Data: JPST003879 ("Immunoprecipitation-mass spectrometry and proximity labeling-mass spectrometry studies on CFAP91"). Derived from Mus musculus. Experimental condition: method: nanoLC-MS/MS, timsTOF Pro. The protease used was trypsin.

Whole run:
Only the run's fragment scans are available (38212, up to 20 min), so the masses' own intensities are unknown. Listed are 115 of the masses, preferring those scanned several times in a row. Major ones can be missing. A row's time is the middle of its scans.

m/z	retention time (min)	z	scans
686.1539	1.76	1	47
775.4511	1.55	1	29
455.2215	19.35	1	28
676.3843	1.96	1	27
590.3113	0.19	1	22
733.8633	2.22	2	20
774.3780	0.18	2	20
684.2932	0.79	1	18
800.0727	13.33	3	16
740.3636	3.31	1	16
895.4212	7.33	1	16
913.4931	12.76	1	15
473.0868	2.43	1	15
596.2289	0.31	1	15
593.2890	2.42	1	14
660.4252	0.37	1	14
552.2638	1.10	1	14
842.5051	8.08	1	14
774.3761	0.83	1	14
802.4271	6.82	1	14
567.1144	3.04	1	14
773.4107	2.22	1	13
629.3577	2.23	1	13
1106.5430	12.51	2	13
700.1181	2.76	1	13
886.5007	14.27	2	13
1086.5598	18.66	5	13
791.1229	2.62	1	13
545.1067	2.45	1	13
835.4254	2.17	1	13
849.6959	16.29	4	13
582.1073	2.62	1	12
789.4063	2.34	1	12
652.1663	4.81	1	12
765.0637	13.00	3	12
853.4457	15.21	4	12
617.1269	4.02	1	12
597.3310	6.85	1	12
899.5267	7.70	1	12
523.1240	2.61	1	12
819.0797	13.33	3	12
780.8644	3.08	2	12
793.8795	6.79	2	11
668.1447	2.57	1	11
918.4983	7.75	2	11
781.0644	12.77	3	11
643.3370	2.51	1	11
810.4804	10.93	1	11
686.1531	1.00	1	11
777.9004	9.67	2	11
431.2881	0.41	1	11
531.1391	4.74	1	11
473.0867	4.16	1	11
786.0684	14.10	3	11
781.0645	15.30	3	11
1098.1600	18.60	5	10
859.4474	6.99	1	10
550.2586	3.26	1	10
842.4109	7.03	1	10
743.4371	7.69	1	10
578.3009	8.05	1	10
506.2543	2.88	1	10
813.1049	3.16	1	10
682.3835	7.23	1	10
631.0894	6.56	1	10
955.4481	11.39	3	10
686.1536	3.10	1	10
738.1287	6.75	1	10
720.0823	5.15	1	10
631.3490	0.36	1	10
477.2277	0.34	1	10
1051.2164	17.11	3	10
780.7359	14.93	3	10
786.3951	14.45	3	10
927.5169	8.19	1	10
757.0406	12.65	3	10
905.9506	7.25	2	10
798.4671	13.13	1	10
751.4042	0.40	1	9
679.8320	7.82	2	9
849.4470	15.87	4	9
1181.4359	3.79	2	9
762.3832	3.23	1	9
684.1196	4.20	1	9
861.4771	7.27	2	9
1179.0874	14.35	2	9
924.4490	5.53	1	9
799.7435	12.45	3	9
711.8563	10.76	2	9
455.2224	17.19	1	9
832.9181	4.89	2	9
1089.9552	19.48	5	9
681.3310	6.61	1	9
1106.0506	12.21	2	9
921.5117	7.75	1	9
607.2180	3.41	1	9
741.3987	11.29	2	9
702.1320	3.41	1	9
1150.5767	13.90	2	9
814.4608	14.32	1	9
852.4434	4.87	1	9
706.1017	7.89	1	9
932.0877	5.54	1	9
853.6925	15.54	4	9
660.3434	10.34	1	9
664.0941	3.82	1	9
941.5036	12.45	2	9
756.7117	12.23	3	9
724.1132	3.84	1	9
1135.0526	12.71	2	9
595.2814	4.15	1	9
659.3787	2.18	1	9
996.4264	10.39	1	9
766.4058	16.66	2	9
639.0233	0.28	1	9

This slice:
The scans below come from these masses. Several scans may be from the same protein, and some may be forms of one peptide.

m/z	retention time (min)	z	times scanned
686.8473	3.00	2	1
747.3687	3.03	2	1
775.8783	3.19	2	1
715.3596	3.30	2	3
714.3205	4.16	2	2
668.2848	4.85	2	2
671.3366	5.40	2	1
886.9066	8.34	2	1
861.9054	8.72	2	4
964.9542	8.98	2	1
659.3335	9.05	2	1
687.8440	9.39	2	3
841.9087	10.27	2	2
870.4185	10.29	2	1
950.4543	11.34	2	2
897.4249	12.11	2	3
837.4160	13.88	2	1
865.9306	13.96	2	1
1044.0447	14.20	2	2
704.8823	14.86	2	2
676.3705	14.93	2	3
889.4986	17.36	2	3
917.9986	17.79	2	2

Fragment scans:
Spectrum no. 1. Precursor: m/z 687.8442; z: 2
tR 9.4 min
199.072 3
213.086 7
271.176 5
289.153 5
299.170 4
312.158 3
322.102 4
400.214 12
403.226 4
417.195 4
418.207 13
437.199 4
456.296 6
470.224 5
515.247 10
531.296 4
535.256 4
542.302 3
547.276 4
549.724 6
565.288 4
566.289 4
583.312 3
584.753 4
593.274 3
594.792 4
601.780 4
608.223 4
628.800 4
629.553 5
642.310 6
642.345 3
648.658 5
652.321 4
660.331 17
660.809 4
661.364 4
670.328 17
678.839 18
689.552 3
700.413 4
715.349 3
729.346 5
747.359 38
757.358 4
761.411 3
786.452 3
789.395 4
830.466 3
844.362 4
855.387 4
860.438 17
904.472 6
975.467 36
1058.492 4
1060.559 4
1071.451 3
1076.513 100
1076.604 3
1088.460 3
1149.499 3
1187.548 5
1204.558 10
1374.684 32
Top hit: (+57.02)-LQTDISELENR (90%)
Peak annotations: 271.176 is a2+ | 299.170 is b2+ | 400.214 is b3+ | 417.195 is internal TDIS | 418.207 is y3+ | 515.247 is b4+ | 531.296 is y4+ | 642.310 is y5-H2O+ | 660.331 is y5+ | 678.839 is p-H2O++ | 715.349 is b6+ | 729.346 is y6-H2O+ | 747.359 is y6+ | 860.438 is y7+ | 975.467 is y8+ | 1058.492 is y9-H2O+ | 1076.513 is y9+ | 1187.548 is y10-NH3+ | 1204.558 is y10+ | 1374.684 is p+

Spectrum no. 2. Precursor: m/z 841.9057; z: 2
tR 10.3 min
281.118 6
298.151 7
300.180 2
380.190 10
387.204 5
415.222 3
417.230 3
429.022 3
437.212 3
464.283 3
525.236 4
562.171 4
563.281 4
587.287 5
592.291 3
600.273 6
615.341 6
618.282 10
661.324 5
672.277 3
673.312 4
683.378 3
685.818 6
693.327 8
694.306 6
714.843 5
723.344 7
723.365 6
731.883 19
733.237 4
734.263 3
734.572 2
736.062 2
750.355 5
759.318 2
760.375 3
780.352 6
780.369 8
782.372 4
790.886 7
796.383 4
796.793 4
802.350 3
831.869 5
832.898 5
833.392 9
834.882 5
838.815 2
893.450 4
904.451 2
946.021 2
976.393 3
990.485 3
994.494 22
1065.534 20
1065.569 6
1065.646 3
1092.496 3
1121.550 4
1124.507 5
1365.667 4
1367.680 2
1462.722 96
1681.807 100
Top hit: GYPNSVATLSTC(+57.02)SGLR (99%)
Peak annotations: 415.222 is y4-NH3+ | 592.291 is y5+ | 600.273 is b6-H2O+ | 618.282 is b6+ | 693.327 is y6+ | 723.365 is y14-NH3++ | 731.883 is y14++ | 780.369 is y7+ | 832.898 is p-H2O++ | 833.392 is p-NH3++ | 893.450 is y8+ | 990.485 is b10+ | 994.494 is y9+ | 1065.534 is y10+ | 1365.667 is y13+ | 1462.722 is y14+

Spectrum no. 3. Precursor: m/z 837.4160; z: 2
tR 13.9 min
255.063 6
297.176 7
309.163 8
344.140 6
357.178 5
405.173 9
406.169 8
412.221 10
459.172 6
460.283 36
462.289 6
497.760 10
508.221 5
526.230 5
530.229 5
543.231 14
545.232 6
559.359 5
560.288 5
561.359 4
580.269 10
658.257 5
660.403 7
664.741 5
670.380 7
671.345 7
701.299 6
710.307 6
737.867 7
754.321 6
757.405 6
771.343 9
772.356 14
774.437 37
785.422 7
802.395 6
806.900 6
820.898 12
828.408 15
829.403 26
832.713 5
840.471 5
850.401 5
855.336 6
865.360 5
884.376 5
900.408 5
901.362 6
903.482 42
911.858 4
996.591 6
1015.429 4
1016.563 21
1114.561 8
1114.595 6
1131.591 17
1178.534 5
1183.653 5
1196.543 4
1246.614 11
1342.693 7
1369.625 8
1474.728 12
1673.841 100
Top hit: AQDLDDLENTVATLR (99%)
Peak annotations: 344.140 is internal DLD | 460.283 is y4+ | 543.231 is b5+ | 559.359 is y5+ | 658.257 is b6+ | 660.403 is y6+ | 671.345 is y12-H2O++ | 737.867 is y13++ | 754.321 is b7-NH3+ | 757.405 is y7-NH3+ | 771.343 is b7+ | 774.437 is y7+ | 828.408 is p-H2O++ | 903.482 is y8+ | 1016.563 is y9+ | 1114.561 is y10-NH3+ | 1131.591 is y10+ | 1196.543 is b11-H2O+ | 1246.614 is y11+ | 1474.728 is y13+

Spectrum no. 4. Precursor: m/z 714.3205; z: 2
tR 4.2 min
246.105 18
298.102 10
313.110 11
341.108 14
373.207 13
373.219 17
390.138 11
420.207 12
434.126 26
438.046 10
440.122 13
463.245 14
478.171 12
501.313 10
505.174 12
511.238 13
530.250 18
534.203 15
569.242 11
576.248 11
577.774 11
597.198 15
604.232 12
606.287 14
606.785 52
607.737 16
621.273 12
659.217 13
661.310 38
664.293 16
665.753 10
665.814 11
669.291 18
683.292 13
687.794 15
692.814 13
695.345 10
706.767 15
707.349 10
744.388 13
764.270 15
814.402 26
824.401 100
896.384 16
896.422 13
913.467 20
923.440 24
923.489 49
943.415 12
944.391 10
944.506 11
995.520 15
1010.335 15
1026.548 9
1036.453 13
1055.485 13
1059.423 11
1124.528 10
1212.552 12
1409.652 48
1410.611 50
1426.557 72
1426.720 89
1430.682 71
Top hit: TDGC(+57.02)AVC(+57.02)YKPTR (99%)
Peak annotations: 246.105 is a3+ | 373.219 is y3+ | 434.126 is b4+ | 501.313 is y4+ | 505.174 is b5+ | 576.248 is a6+ | 577.774 is y9++ | 604.232 is b6+ | 606.287 is y10++ | 764.270 is b7+ | 824.401 is y6+ | 923.489 is y7+

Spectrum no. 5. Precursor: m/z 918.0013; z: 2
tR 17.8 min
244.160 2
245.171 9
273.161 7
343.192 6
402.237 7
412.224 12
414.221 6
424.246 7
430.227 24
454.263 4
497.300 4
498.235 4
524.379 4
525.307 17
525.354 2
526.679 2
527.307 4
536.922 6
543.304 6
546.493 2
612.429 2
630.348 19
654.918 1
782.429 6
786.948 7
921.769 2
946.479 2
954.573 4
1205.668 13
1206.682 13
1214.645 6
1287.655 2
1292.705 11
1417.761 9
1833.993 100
Top hit: (+57.02)-TLASLSPETSLFIIASK (40%); other (60%)
Peak annotations: 244.160 is a2+ | 343.192 is b3+ | 412.224 is b4-H2O+ | 430.227 is b4+ | 525.307 is b5-H2O+ | 543.304 is b5+ | 630.348 is b6+ | 782.429 is y15++ | 1205.668 is y11+ | 1206.682 is y11+ isotope | 1292.705 is y12+ | 1417.761 is b13+

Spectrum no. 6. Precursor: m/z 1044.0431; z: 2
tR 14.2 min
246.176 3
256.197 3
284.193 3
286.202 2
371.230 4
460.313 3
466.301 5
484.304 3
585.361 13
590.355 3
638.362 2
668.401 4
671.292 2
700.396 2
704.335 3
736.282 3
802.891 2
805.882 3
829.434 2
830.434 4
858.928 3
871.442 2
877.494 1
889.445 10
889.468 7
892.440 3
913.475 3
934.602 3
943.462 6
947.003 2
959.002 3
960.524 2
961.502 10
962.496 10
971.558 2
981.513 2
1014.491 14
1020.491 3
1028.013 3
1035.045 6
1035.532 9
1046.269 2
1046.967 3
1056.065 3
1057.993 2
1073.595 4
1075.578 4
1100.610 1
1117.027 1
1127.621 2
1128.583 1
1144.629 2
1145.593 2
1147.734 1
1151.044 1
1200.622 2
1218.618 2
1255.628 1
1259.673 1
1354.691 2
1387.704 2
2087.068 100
Top hit: (+57.02)-LISLTDENALAGNEELTVK (90%)
Peak annotations: 284.193 is b2+ | 371.230 is b3+ | 460.313 is y4+ | 466.301 is b4-H2O+ | 484.304 is b4+ | 585.361 is b5+ | 700.396 is b6+ | 829.434 is b7+ | 858.928 is y16++ | 871.442 is y8-H2O+ | 889.468 is y8+ | 943.462 is b8+ | 959.002 is y18++ | 1014.491 is b9+ | 1035.045 is p-H2O++ | 1035.532 is p-NH3++ | 1073.595 is y10+ | 1144.629 is y11+ | 1255.628 is b12+ | 1387.704 is y13+

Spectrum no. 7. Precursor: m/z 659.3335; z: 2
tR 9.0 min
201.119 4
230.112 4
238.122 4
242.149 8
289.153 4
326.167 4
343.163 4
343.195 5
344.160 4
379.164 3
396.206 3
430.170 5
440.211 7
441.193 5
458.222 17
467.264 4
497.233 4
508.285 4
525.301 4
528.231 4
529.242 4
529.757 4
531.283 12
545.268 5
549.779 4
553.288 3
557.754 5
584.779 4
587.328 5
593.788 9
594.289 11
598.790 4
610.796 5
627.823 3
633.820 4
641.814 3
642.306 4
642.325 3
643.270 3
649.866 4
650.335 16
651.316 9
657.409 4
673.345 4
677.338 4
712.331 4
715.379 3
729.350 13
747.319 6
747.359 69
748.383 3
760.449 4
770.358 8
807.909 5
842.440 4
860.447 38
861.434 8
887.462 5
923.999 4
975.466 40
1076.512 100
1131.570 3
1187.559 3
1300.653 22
Compared with scan 1, this peptide measures about 57.02 Da lighter. The peaks in common include scan 1's y4+, y6+, y7+, y8+ and y9+. Moved by the same mass: that scan's b2+ to 242.149, b3+ to 343.195, b4+ to 458.222.
Top hit: LQTDISELENR (99%)
Peak annotations: 230.112 is internal QT | 242.149 is b2+ | 326.167 is b3-NH3+ | 343.195 is b3+ | 440.211 is b4-H2O+ | 441.193 is b4-NH3+ | 458.222 is b4+ | 529.757 is y9-H2O++ | 531.283 is y4+ | 553.288 is b5-H2O+ | 593.788 is y10-H2O++ | 594.289 is y10-H2O++ isotope | 650.335 is p-H2O++ | 729.350 is y6-H2O+ | 747.359 is y6+ | 770.358 is b7-NH3+ | 842.440 is y7-H2O+ | 860.447 is y7+ | 975.466 is y8+ | 1076.512 is y9+ | 1187.559 is y10-NH3+

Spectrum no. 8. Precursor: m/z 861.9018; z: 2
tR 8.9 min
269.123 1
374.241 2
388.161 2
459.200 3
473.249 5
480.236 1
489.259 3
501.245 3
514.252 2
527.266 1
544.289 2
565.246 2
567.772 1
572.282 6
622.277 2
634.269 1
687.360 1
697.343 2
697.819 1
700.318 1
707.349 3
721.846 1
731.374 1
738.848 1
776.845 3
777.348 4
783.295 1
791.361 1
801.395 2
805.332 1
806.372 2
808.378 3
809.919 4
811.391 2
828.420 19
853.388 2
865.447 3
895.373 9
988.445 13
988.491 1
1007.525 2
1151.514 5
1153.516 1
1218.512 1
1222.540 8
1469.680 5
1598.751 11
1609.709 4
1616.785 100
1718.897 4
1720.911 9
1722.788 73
Top hit: IGC(+57.02)GIAYC(+57.02)PNQDNLK (99%)
Peak annotations: 374.241 is y3+ | 388.161 is b4+ | 473.249 is a5+ | 489.259 is y4+ | 501.245 is b5+ | 544.289 is a6+ | 572.282 is b6+ | 731.374 is y6+ | 776.845 is y13++ | 777.348 is y13++ isotope | 811.391 is y7-NH3+ | 828.420 is y7+ | 853.388 is p-NH3++ | 895.373 is b8+ | 988.445 is y8+ | 1151.514 is y9+ | 1222.540 is y10+ | 1609.709 is y14+ | 1722.788 is p+

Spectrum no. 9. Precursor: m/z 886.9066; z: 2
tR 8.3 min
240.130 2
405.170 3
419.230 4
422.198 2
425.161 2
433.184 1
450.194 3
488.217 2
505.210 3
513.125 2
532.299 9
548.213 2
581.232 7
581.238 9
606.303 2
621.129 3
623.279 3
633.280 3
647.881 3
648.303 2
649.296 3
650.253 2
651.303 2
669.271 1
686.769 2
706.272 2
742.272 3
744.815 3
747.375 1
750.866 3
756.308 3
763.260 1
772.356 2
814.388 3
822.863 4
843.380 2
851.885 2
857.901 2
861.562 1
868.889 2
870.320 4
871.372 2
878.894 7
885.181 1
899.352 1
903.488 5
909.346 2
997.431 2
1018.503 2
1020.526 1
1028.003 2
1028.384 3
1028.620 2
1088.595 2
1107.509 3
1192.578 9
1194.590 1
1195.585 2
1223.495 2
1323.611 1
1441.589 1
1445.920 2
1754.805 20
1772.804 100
Top hit: AGTGYMSSDGTNVLSGQK (90%)
Peak annotations: 419.230 is y4+ | 422.198 is a5+ | 450.194 is b5+ | 532.299 is y5+ | 581.238 is b6+ | 650.253 is b7-H2O+ | 772.356 is y15++ | 822.863 is y16++ | 870.320 is b9+ | 903.488 is y9+ | 909.346 is b10-H2O+ | 1018.503 is y10+ | 1028.384 is b11+ | 1192.578 is y12+ | 1223.495 is b13-H2O+ | 1323.611 is y13+ | 1441.589 is b15+ | 1772.804 is p+

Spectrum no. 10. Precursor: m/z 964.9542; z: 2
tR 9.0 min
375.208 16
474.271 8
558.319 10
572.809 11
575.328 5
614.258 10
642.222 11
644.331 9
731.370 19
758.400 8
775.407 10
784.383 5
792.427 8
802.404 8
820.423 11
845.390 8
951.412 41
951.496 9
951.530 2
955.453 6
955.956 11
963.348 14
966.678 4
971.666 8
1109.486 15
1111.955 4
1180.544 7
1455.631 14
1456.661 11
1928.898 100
Top hit: KPSKYSEC(+57.02)EKC(+57.02)FTHK (60%); other (40%)
Peak annotations: 792.427 is a7+ | 802.404 is b7-H2O+ | 820.423 is b7+ | 955.956 is p-H2O++ | 1109.486 is b9+ | 1928.898 is p+

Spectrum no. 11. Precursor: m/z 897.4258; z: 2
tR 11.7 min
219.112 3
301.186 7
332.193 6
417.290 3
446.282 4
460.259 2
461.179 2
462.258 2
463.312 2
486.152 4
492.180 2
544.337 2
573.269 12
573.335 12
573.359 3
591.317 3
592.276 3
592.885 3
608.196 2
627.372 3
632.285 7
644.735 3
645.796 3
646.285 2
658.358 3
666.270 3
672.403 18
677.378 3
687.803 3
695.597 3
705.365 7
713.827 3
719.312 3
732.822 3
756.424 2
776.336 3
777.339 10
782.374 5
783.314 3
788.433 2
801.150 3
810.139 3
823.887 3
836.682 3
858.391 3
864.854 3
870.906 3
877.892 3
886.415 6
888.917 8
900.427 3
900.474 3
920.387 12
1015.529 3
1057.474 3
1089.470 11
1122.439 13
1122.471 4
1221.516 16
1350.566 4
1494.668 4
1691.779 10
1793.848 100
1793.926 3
Top hit: FALLQVDSGSGSDSEPGK (99%)
Peak annotations: 219.112 is b2+ | 301.186 is y3+ | 332.193 is b3+ | 573.335 is b5+ | 632.285 is y6+ | 666.270 is y14-H2O++ | 672.403 is b6+ | 719.312 is y7+ | 776.336 is y8+ | 823.887 is y17++ | 888.917 is p-NH3++ | 920.387 is y10+ | 1122.439 is y12+ | 1221.516 is y13+ | 1793.848 is p+

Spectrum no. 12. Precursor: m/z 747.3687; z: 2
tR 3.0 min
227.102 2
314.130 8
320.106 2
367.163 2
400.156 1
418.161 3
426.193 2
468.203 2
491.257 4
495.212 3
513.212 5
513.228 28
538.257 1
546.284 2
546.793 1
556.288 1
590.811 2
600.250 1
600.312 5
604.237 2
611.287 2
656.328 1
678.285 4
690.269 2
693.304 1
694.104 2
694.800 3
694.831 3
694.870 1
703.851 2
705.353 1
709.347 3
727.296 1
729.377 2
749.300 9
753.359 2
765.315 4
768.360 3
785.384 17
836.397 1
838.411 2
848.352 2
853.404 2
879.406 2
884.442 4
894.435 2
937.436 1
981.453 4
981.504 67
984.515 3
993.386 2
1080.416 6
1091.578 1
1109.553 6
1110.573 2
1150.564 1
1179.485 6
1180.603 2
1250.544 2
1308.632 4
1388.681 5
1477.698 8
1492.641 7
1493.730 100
Top hit: SPEAQPVGQGGNQPK (99%)
Peak annotations: 227.102 is internal PE | 314.130 is b3+ | 367.163 is b4-H2O+ | 426.193 is internal PEAQ | 491.257 is y10++ | 495.212 is b5-H2O+ | 513.228 is b5+ | 590.811 is y12++ | 600.312 is y6+ | 703.851 is y14++ | 709.347 is b7+ | 768.360 is y8-NH3+ | 785.384 is y8+ | 884.442 is y9+ | 894.435 is b9+ | 981.504 is y10+ | 1109.553 is y11+ | 1180.603 is y12+ | 1388.681 is y14-H2O+ | 1493.730 is p+

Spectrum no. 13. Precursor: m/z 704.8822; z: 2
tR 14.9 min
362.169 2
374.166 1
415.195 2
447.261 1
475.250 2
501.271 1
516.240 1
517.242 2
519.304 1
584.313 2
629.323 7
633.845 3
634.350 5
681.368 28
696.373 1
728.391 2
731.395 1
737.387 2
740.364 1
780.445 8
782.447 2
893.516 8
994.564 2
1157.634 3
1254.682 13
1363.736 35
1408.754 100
Top hit: (+57.02)-PPYTIVYFPVR (90%)
Peak annotations: 362.169 is internal PYT | 415.195 is b3+ | 447.261 is y7++ | 475.250 is internal PYTI | 501.271 is y4-NH3+ | 516.240 is b4+ | 629.323 is b5+ | 681.368 is y5+ | 696.373 is p-NH3++ | 728.391 is b6+ | 893.516 is y7+ | 994.564 is y8+ | 1157.634 is y9+ | 1254.682 is y10+ | 1408.754 is p+

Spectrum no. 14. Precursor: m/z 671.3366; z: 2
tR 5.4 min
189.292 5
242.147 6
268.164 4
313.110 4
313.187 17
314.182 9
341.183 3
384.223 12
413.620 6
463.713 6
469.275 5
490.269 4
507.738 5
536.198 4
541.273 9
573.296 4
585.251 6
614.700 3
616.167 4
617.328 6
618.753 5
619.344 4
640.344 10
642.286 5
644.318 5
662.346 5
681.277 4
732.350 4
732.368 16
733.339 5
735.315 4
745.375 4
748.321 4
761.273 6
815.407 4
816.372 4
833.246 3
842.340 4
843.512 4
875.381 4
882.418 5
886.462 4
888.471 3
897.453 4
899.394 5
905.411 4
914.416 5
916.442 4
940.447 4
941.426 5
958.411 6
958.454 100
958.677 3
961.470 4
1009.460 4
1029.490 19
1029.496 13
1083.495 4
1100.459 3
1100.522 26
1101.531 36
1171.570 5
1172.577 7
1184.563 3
Top hit: (+57.02)-LAAAPEDTVQNR (85%); other (15%)
Peak annotations: 242.147 is b2+ | 313.187 is b3+ | 384.223 is b4+ | 617.328 is y5+ | 662.346 is p-H2O++ | 732.368 is y6+ | 940.447 is y8-H2O+ | 941.426 is y8-NH3+ | 958.454 is y8+ | 1029.496 is y9+ | 1083.495 is y10-NH3+ | 1100.522 is y10+ | 1171.570 is y11+ | 1172.577 is y11+ isotope

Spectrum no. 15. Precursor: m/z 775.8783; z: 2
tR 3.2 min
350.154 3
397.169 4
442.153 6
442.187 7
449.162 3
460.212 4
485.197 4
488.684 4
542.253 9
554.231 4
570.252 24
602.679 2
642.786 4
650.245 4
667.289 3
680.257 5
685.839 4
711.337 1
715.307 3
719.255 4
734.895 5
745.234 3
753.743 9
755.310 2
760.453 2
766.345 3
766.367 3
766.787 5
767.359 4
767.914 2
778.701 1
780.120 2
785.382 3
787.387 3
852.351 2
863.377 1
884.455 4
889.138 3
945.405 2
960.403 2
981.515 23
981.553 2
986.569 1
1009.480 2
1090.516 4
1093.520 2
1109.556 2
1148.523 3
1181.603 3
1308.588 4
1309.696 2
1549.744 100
Top hit: (+57.02)-SPEAQPVGQGGNQPK (40%); other (60%)
Peak annotations: 442.187 is b4+ | 542.253 is a5+ | 570.252 is b5+ | 667.289 is b6+ | 711.337 is y7-NH3+ | 766.367 is b7+ | 767.359 is p-NH3++ | 785.382 is y8+ | 884.455 is y9+ | 981.515 is y10+ | 1109.556 is y11+

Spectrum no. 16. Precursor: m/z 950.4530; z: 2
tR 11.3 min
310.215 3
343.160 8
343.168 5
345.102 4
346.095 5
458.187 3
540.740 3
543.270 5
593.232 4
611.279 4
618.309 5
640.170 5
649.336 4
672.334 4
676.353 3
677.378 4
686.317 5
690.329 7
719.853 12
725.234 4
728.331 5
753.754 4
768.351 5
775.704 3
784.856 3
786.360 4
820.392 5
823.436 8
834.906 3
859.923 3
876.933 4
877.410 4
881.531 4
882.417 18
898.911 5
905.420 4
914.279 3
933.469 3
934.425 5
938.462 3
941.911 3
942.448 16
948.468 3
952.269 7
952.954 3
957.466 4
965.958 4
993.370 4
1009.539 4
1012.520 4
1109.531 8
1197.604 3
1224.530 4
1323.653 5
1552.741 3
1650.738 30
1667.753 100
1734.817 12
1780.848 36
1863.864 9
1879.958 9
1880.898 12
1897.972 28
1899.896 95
Top hit: no reliable match

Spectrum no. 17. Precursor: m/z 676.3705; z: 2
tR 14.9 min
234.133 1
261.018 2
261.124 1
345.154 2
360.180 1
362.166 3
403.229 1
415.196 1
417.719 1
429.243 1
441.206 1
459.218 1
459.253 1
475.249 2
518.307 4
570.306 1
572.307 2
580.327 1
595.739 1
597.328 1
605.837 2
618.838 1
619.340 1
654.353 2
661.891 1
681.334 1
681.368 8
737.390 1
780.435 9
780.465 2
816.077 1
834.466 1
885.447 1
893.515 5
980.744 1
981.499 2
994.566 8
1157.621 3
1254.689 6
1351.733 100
Relative to scan 13, this peptide measures about 57.02 Da lighter. Shared peaks include that scan's y5+, y7+, y8+, y9+ and y10+. Shifted by that mass: that scan's b4+ to 459.218, b5+ to 572.307.
Top hit: PPYTIVYFPVR (99%)
Peak annotations: 441.206 is b4-H2O+ | 459.218 is b4+ | 475.249 is internal PYTI | 518.307 is y4+ | 570.306 is y9-H2O++ | 572.307 is b5+ | 618.838 is y10-H2O++ | 619.340 is y10-NH3++ | 681.368 is y5+ | 780.435 is y6+ | 893.515 is y7+ | 981.499 is b8+ | 994.566 is y8+ | 1157.621 is y9+ | 1254.689 is y10+ | 1351.733 is p+

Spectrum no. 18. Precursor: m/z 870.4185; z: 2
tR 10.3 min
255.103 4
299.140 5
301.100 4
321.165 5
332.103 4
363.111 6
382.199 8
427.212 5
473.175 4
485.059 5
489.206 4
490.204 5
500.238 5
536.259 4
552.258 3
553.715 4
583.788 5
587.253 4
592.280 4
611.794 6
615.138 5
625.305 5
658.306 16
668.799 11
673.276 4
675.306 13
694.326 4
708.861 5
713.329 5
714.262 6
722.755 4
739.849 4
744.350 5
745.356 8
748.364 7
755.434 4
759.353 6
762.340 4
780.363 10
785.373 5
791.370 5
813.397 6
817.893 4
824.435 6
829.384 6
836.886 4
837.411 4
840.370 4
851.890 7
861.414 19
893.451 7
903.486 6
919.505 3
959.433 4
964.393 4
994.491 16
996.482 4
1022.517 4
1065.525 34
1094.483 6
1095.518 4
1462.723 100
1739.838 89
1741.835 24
Compared with scan 2, this peptide measures about 57.03 Da heavier. The peaks in common include that scan's y5+, y7+, y8+, y9+, y10+ and y14+. Moved by the same mass: scan 2's b6+ to 675.306.
Top hit: (+57.02)-GYPNSVATLSTC(+57.02)SGLR (90%)
Peak annotations: 489.206 is b4+ | 592.280 is y5+ | 675.306 is b6+ | 780.363 is y7+ | 813.397 is y15++ | 829.384 is b8-H2O+ | 861.414 is p-H2O++ | 893.451 is y8+ | 994.491 is y9+ | 1065.525 is y10+ | 1462.723 is y14+ | 1739.838 is p+

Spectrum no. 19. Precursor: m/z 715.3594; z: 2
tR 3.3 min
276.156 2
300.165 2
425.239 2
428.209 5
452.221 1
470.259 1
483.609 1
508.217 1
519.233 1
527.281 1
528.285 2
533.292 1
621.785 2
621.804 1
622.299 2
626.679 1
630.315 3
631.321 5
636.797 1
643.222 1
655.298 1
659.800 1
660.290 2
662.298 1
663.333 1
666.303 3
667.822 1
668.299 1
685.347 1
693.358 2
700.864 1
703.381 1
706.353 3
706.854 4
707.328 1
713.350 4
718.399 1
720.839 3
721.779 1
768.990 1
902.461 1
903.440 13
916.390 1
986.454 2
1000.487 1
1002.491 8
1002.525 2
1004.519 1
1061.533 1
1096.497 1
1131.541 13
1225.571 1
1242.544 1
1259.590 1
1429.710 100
Top hit: (+57.02)-IQEVGEPSKEEK (85%); other (15%)
Peak annotations: 276.156 is y2+ | 428.209 is b3+ | 452.221 is y8++ | 527.281 is b4+ | 533.292 is y4+ | 621.804 is y11-NH3++ | 630.315 is y11++ | 685.347 is a6+ | 706.353 is p-H2O++ | 706.854 is p-NH3++ | 713.350 is b6+ | 903.440 is y8+ | 1002.525 is y9+ | 1131.541 is y10+ | 1259.590 is y11+ | 1429.710 is p+

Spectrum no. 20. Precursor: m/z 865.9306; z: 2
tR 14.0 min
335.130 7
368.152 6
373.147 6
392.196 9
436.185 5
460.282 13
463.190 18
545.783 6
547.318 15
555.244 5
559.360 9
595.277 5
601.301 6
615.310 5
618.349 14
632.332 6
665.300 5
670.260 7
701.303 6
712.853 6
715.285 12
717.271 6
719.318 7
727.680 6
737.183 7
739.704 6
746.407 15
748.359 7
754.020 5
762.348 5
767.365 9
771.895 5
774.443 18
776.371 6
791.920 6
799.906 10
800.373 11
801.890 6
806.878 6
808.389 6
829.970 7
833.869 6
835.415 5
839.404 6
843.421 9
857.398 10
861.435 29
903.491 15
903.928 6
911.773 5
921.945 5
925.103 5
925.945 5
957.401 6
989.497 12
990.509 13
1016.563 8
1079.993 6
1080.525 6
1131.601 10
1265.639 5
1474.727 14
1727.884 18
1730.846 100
Relative to scan 3, the neutral mass is about 57.03 Da heavier. Recurring here: that scan's y4+, y5+, y7+, y8+, y9+, y10+ and y13+. Shifted by that mass: that scan's b6+ to 715.285.
Top hit: (+57.02)-AQDLDDLENTVATLR (80%); other (20%)
Peak annotations: 460.282 is y4+ | 559.360 is y5+ | 615.310 is y11-NH3++ | 715.285 is b6+ | 774.443 is y7+ | 801.890 is y14++ | 857.398 is p-NH3++ | 903.491 is y8+ | 957.401 is b8+ | 1016.563 is y9+ | 1131.601 is y10+ | 1474.727 is y13+ | 1730.846 is p+

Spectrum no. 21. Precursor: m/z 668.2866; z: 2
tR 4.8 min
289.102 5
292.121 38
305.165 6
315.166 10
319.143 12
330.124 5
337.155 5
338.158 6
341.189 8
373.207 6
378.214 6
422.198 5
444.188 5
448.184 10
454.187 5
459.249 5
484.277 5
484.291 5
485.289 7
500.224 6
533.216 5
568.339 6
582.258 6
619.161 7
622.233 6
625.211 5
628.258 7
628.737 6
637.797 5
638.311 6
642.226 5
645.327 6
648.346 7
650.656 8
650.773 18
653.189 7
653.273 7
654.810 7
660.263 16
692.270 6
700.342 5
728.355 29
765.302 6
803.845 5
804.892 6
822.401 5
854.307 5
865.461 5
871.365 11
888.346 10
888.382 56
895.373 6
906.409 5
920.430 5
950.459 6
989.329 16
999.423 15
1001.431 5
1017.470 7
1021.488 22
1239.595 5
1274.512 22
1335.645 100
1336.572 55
Top hit: (+57.02)-DFQC(+57.02)EDHISK (70%); D(+57.02)FQC(+57.02)EDHISK (20%)
These differ only in where the modification sits.
Peak annotations, assuming the first: 448.184 is b3+ | 484.291 is y4+ | 582.258 is y9++ | 728.355 is y6+ | 871.365 is y7-NH3+ | 888.382 is y7+ | 989.329 is b7+ | 999.423 is y8-NH3+

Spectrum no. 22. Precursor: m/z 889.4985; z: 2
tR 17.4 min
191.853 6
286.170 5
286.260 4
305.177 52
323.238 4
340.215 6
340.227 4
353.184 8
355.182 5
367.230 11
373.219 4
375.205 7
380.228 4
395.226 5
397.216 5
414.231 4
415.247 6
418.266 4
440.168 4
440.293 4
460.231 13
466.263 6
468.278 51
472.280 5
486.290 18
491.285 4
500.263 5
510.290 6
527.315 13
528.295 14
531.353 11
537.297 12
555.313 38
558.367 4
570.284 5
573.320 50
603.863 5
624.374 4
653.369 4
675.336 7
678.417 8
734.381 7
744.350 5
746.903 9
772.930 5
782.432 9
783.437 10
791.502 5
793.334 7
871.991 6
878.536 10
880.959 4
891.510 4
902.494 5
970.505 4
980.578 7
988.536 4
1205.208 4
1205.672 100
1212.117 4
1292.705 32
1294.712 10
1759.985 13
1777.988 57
Top hit: TLASLSPETSLFIIASK (99%)
Peak annotations: 305.177 is y3+ | 418.266 is y4+ | 468.278 is b5-H2O+ | 486.290 is b5+ | 531.353 is y5+ | 555.313 is b6-H2O+ | 573.320 is b6+ | 675.336 is internal PETSLF | 678.417 is y6+ | 746.903 is y14++ | 782.432 is y15++ | 791.502 is y7+ | 878.536 is y8+ | 1205.672 is y11+ | 1292.705 is y12+ | 1777.988 is p+

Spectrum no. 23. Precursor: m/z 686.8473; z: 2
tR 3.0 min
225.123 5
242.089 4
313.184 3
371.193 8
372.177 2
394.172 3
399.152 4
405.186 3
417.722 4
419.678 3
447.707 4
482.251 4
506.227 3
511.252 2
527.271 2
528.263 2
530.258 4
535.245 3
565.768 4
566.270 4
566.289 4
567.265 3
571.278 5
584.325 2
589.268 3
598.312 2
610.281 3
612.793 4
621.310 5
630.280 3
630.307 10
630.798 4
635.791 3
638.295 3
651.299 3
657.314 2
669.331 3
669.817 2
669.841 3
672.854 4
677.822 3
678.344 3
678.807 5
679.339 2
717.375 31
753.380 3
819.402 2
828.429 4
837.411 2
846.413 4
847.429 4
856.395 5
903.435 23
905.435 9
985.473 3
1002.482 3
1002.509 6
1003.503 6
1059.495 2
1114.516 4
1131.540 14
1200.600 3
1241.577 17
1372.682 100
Relative to scan 19, the neutral mass is about 57.02 Da lighter. Recurring here: that scan's y8+, y9+, y10+ and y11++. Moved by the same mass: scan 19's b3+ to 371.193.
Top hit: IQEVGEPSKEEK (99%)
Peak annotations: 225.123 is b2-NH3+ | 313.184 is internal PSK | 371.193 is b3+ | 566.289 is y10++ | 621.310 is y11-H2O++ | 630.307 is y11++ | 678.344 is p-NH3++ | 717.375 is y6+ | 753.380 is b7+ | 846.413 is y7+ | 903.435 is y8+ | 985.473 is y9-NH3+ | 1002.509 is y9+ | 1003.503 is y9+ isotope | 1114.516 is y10-NH3+ | 1131.540 is y10+ | 1241.577 is y11-H2O+

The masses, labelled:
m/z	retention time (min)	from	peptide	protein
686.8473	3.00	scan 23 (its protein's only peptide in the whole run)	IQEVGEPSKEEK	Sec62 (rests on one peptide)
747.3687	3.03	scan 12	SPEAQPVGQGGNQPK	Wdr62
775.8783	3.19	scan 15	(+57.02)-SPEAQPVGQGGNQPK (only a guess)	Wdr62, if the peptide is right
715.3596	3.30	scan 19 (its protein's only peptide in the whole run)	(+57.02)-IQEVGEPSKEEK	Sec62 (rests on one peptide)
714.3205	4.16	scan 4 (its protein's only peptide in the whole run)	TDGC(+57.02)AVC(+57.02)YKPTR	Angel1 (rests on one peptide)
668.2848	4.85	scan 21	(+57.02)-DFQC(+57.02)EDHISK (site uncertain)	Gkap1
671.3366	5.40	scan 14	(+57.02)-LAAAPEDTVQNR	Wdr62
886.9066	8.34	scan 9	AGTGYMSSDGTNVLSGQK	Wdr62
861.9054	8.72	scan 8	IGC(+57.02)GIAYC(+57.02)PNQDNLK	Crisp2
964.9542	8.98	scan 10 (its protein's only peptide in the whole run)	KPSKYSEC(+57.02)EKC(+57.02)FTHK (uncertain)	Zfp979, if the peptide is right (rests on one peptide)
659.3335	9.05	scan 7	LQTDISELENR	Lztfl1
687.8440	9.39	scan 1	(+57.02)-LQTDISELENR	Lztfl1
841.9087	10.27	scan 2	GYPNSVATLSTC(+57.02)SGLR	Adam32
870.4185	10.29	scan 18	(+57.02)-GYPNSVATLSTC(+57.02)SGLR	Adam32
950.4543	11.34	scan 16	unlabelled	-
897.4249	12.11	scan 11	FALLQVDSGSGSDSEPGK	Gkap1
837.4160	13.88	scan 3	AQDLDDLENTVATLR	Lztfl1
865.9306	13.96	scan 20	(+57.02)-AQDLDDLENTVATLR (uncertain)	Lztfl1, if the peptide is right
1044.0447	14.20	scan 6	(+57.02)-LISLTDENALAGNEELTVK	Hsp90b1
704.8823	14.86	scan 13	(+57.02)-PPYTIVYFPVR	Gstp1
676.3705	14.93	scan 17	PPYTIVYFPVR	Gstp1
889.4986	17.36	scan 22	TLASLSPETSLFIIASK	Gpi
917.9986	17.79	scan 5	(+57.02)-TLASLSPETSLFIIASK (only a guess)	Gpi, if the peptide is right

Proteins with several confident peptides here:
- Scans 1, 3 and 7: 2 peptides of Leucine zipper transcription factor-like protein 1 (Lztfl1, Q9JHQ5). These scans cover residues 98-108 and 205-219 of its 299 residues. Scan 20 may belong here too.
- Scans 9, 12 and 14: 3 peptides of WD repeat-containing protein 62 (Wdr62, Q3U3T8). These scans cover residues 48-59, 1143-1157 and 1163-1180 of its 1523 residues. Scan 15 may belong here too.
- Scans 11 and 21: 2 peptides of G kinase-anchoring protein 1 (Gkap1, Q9JMB0). These scans cover residues 16-33 and 183-192 of its 366 residues.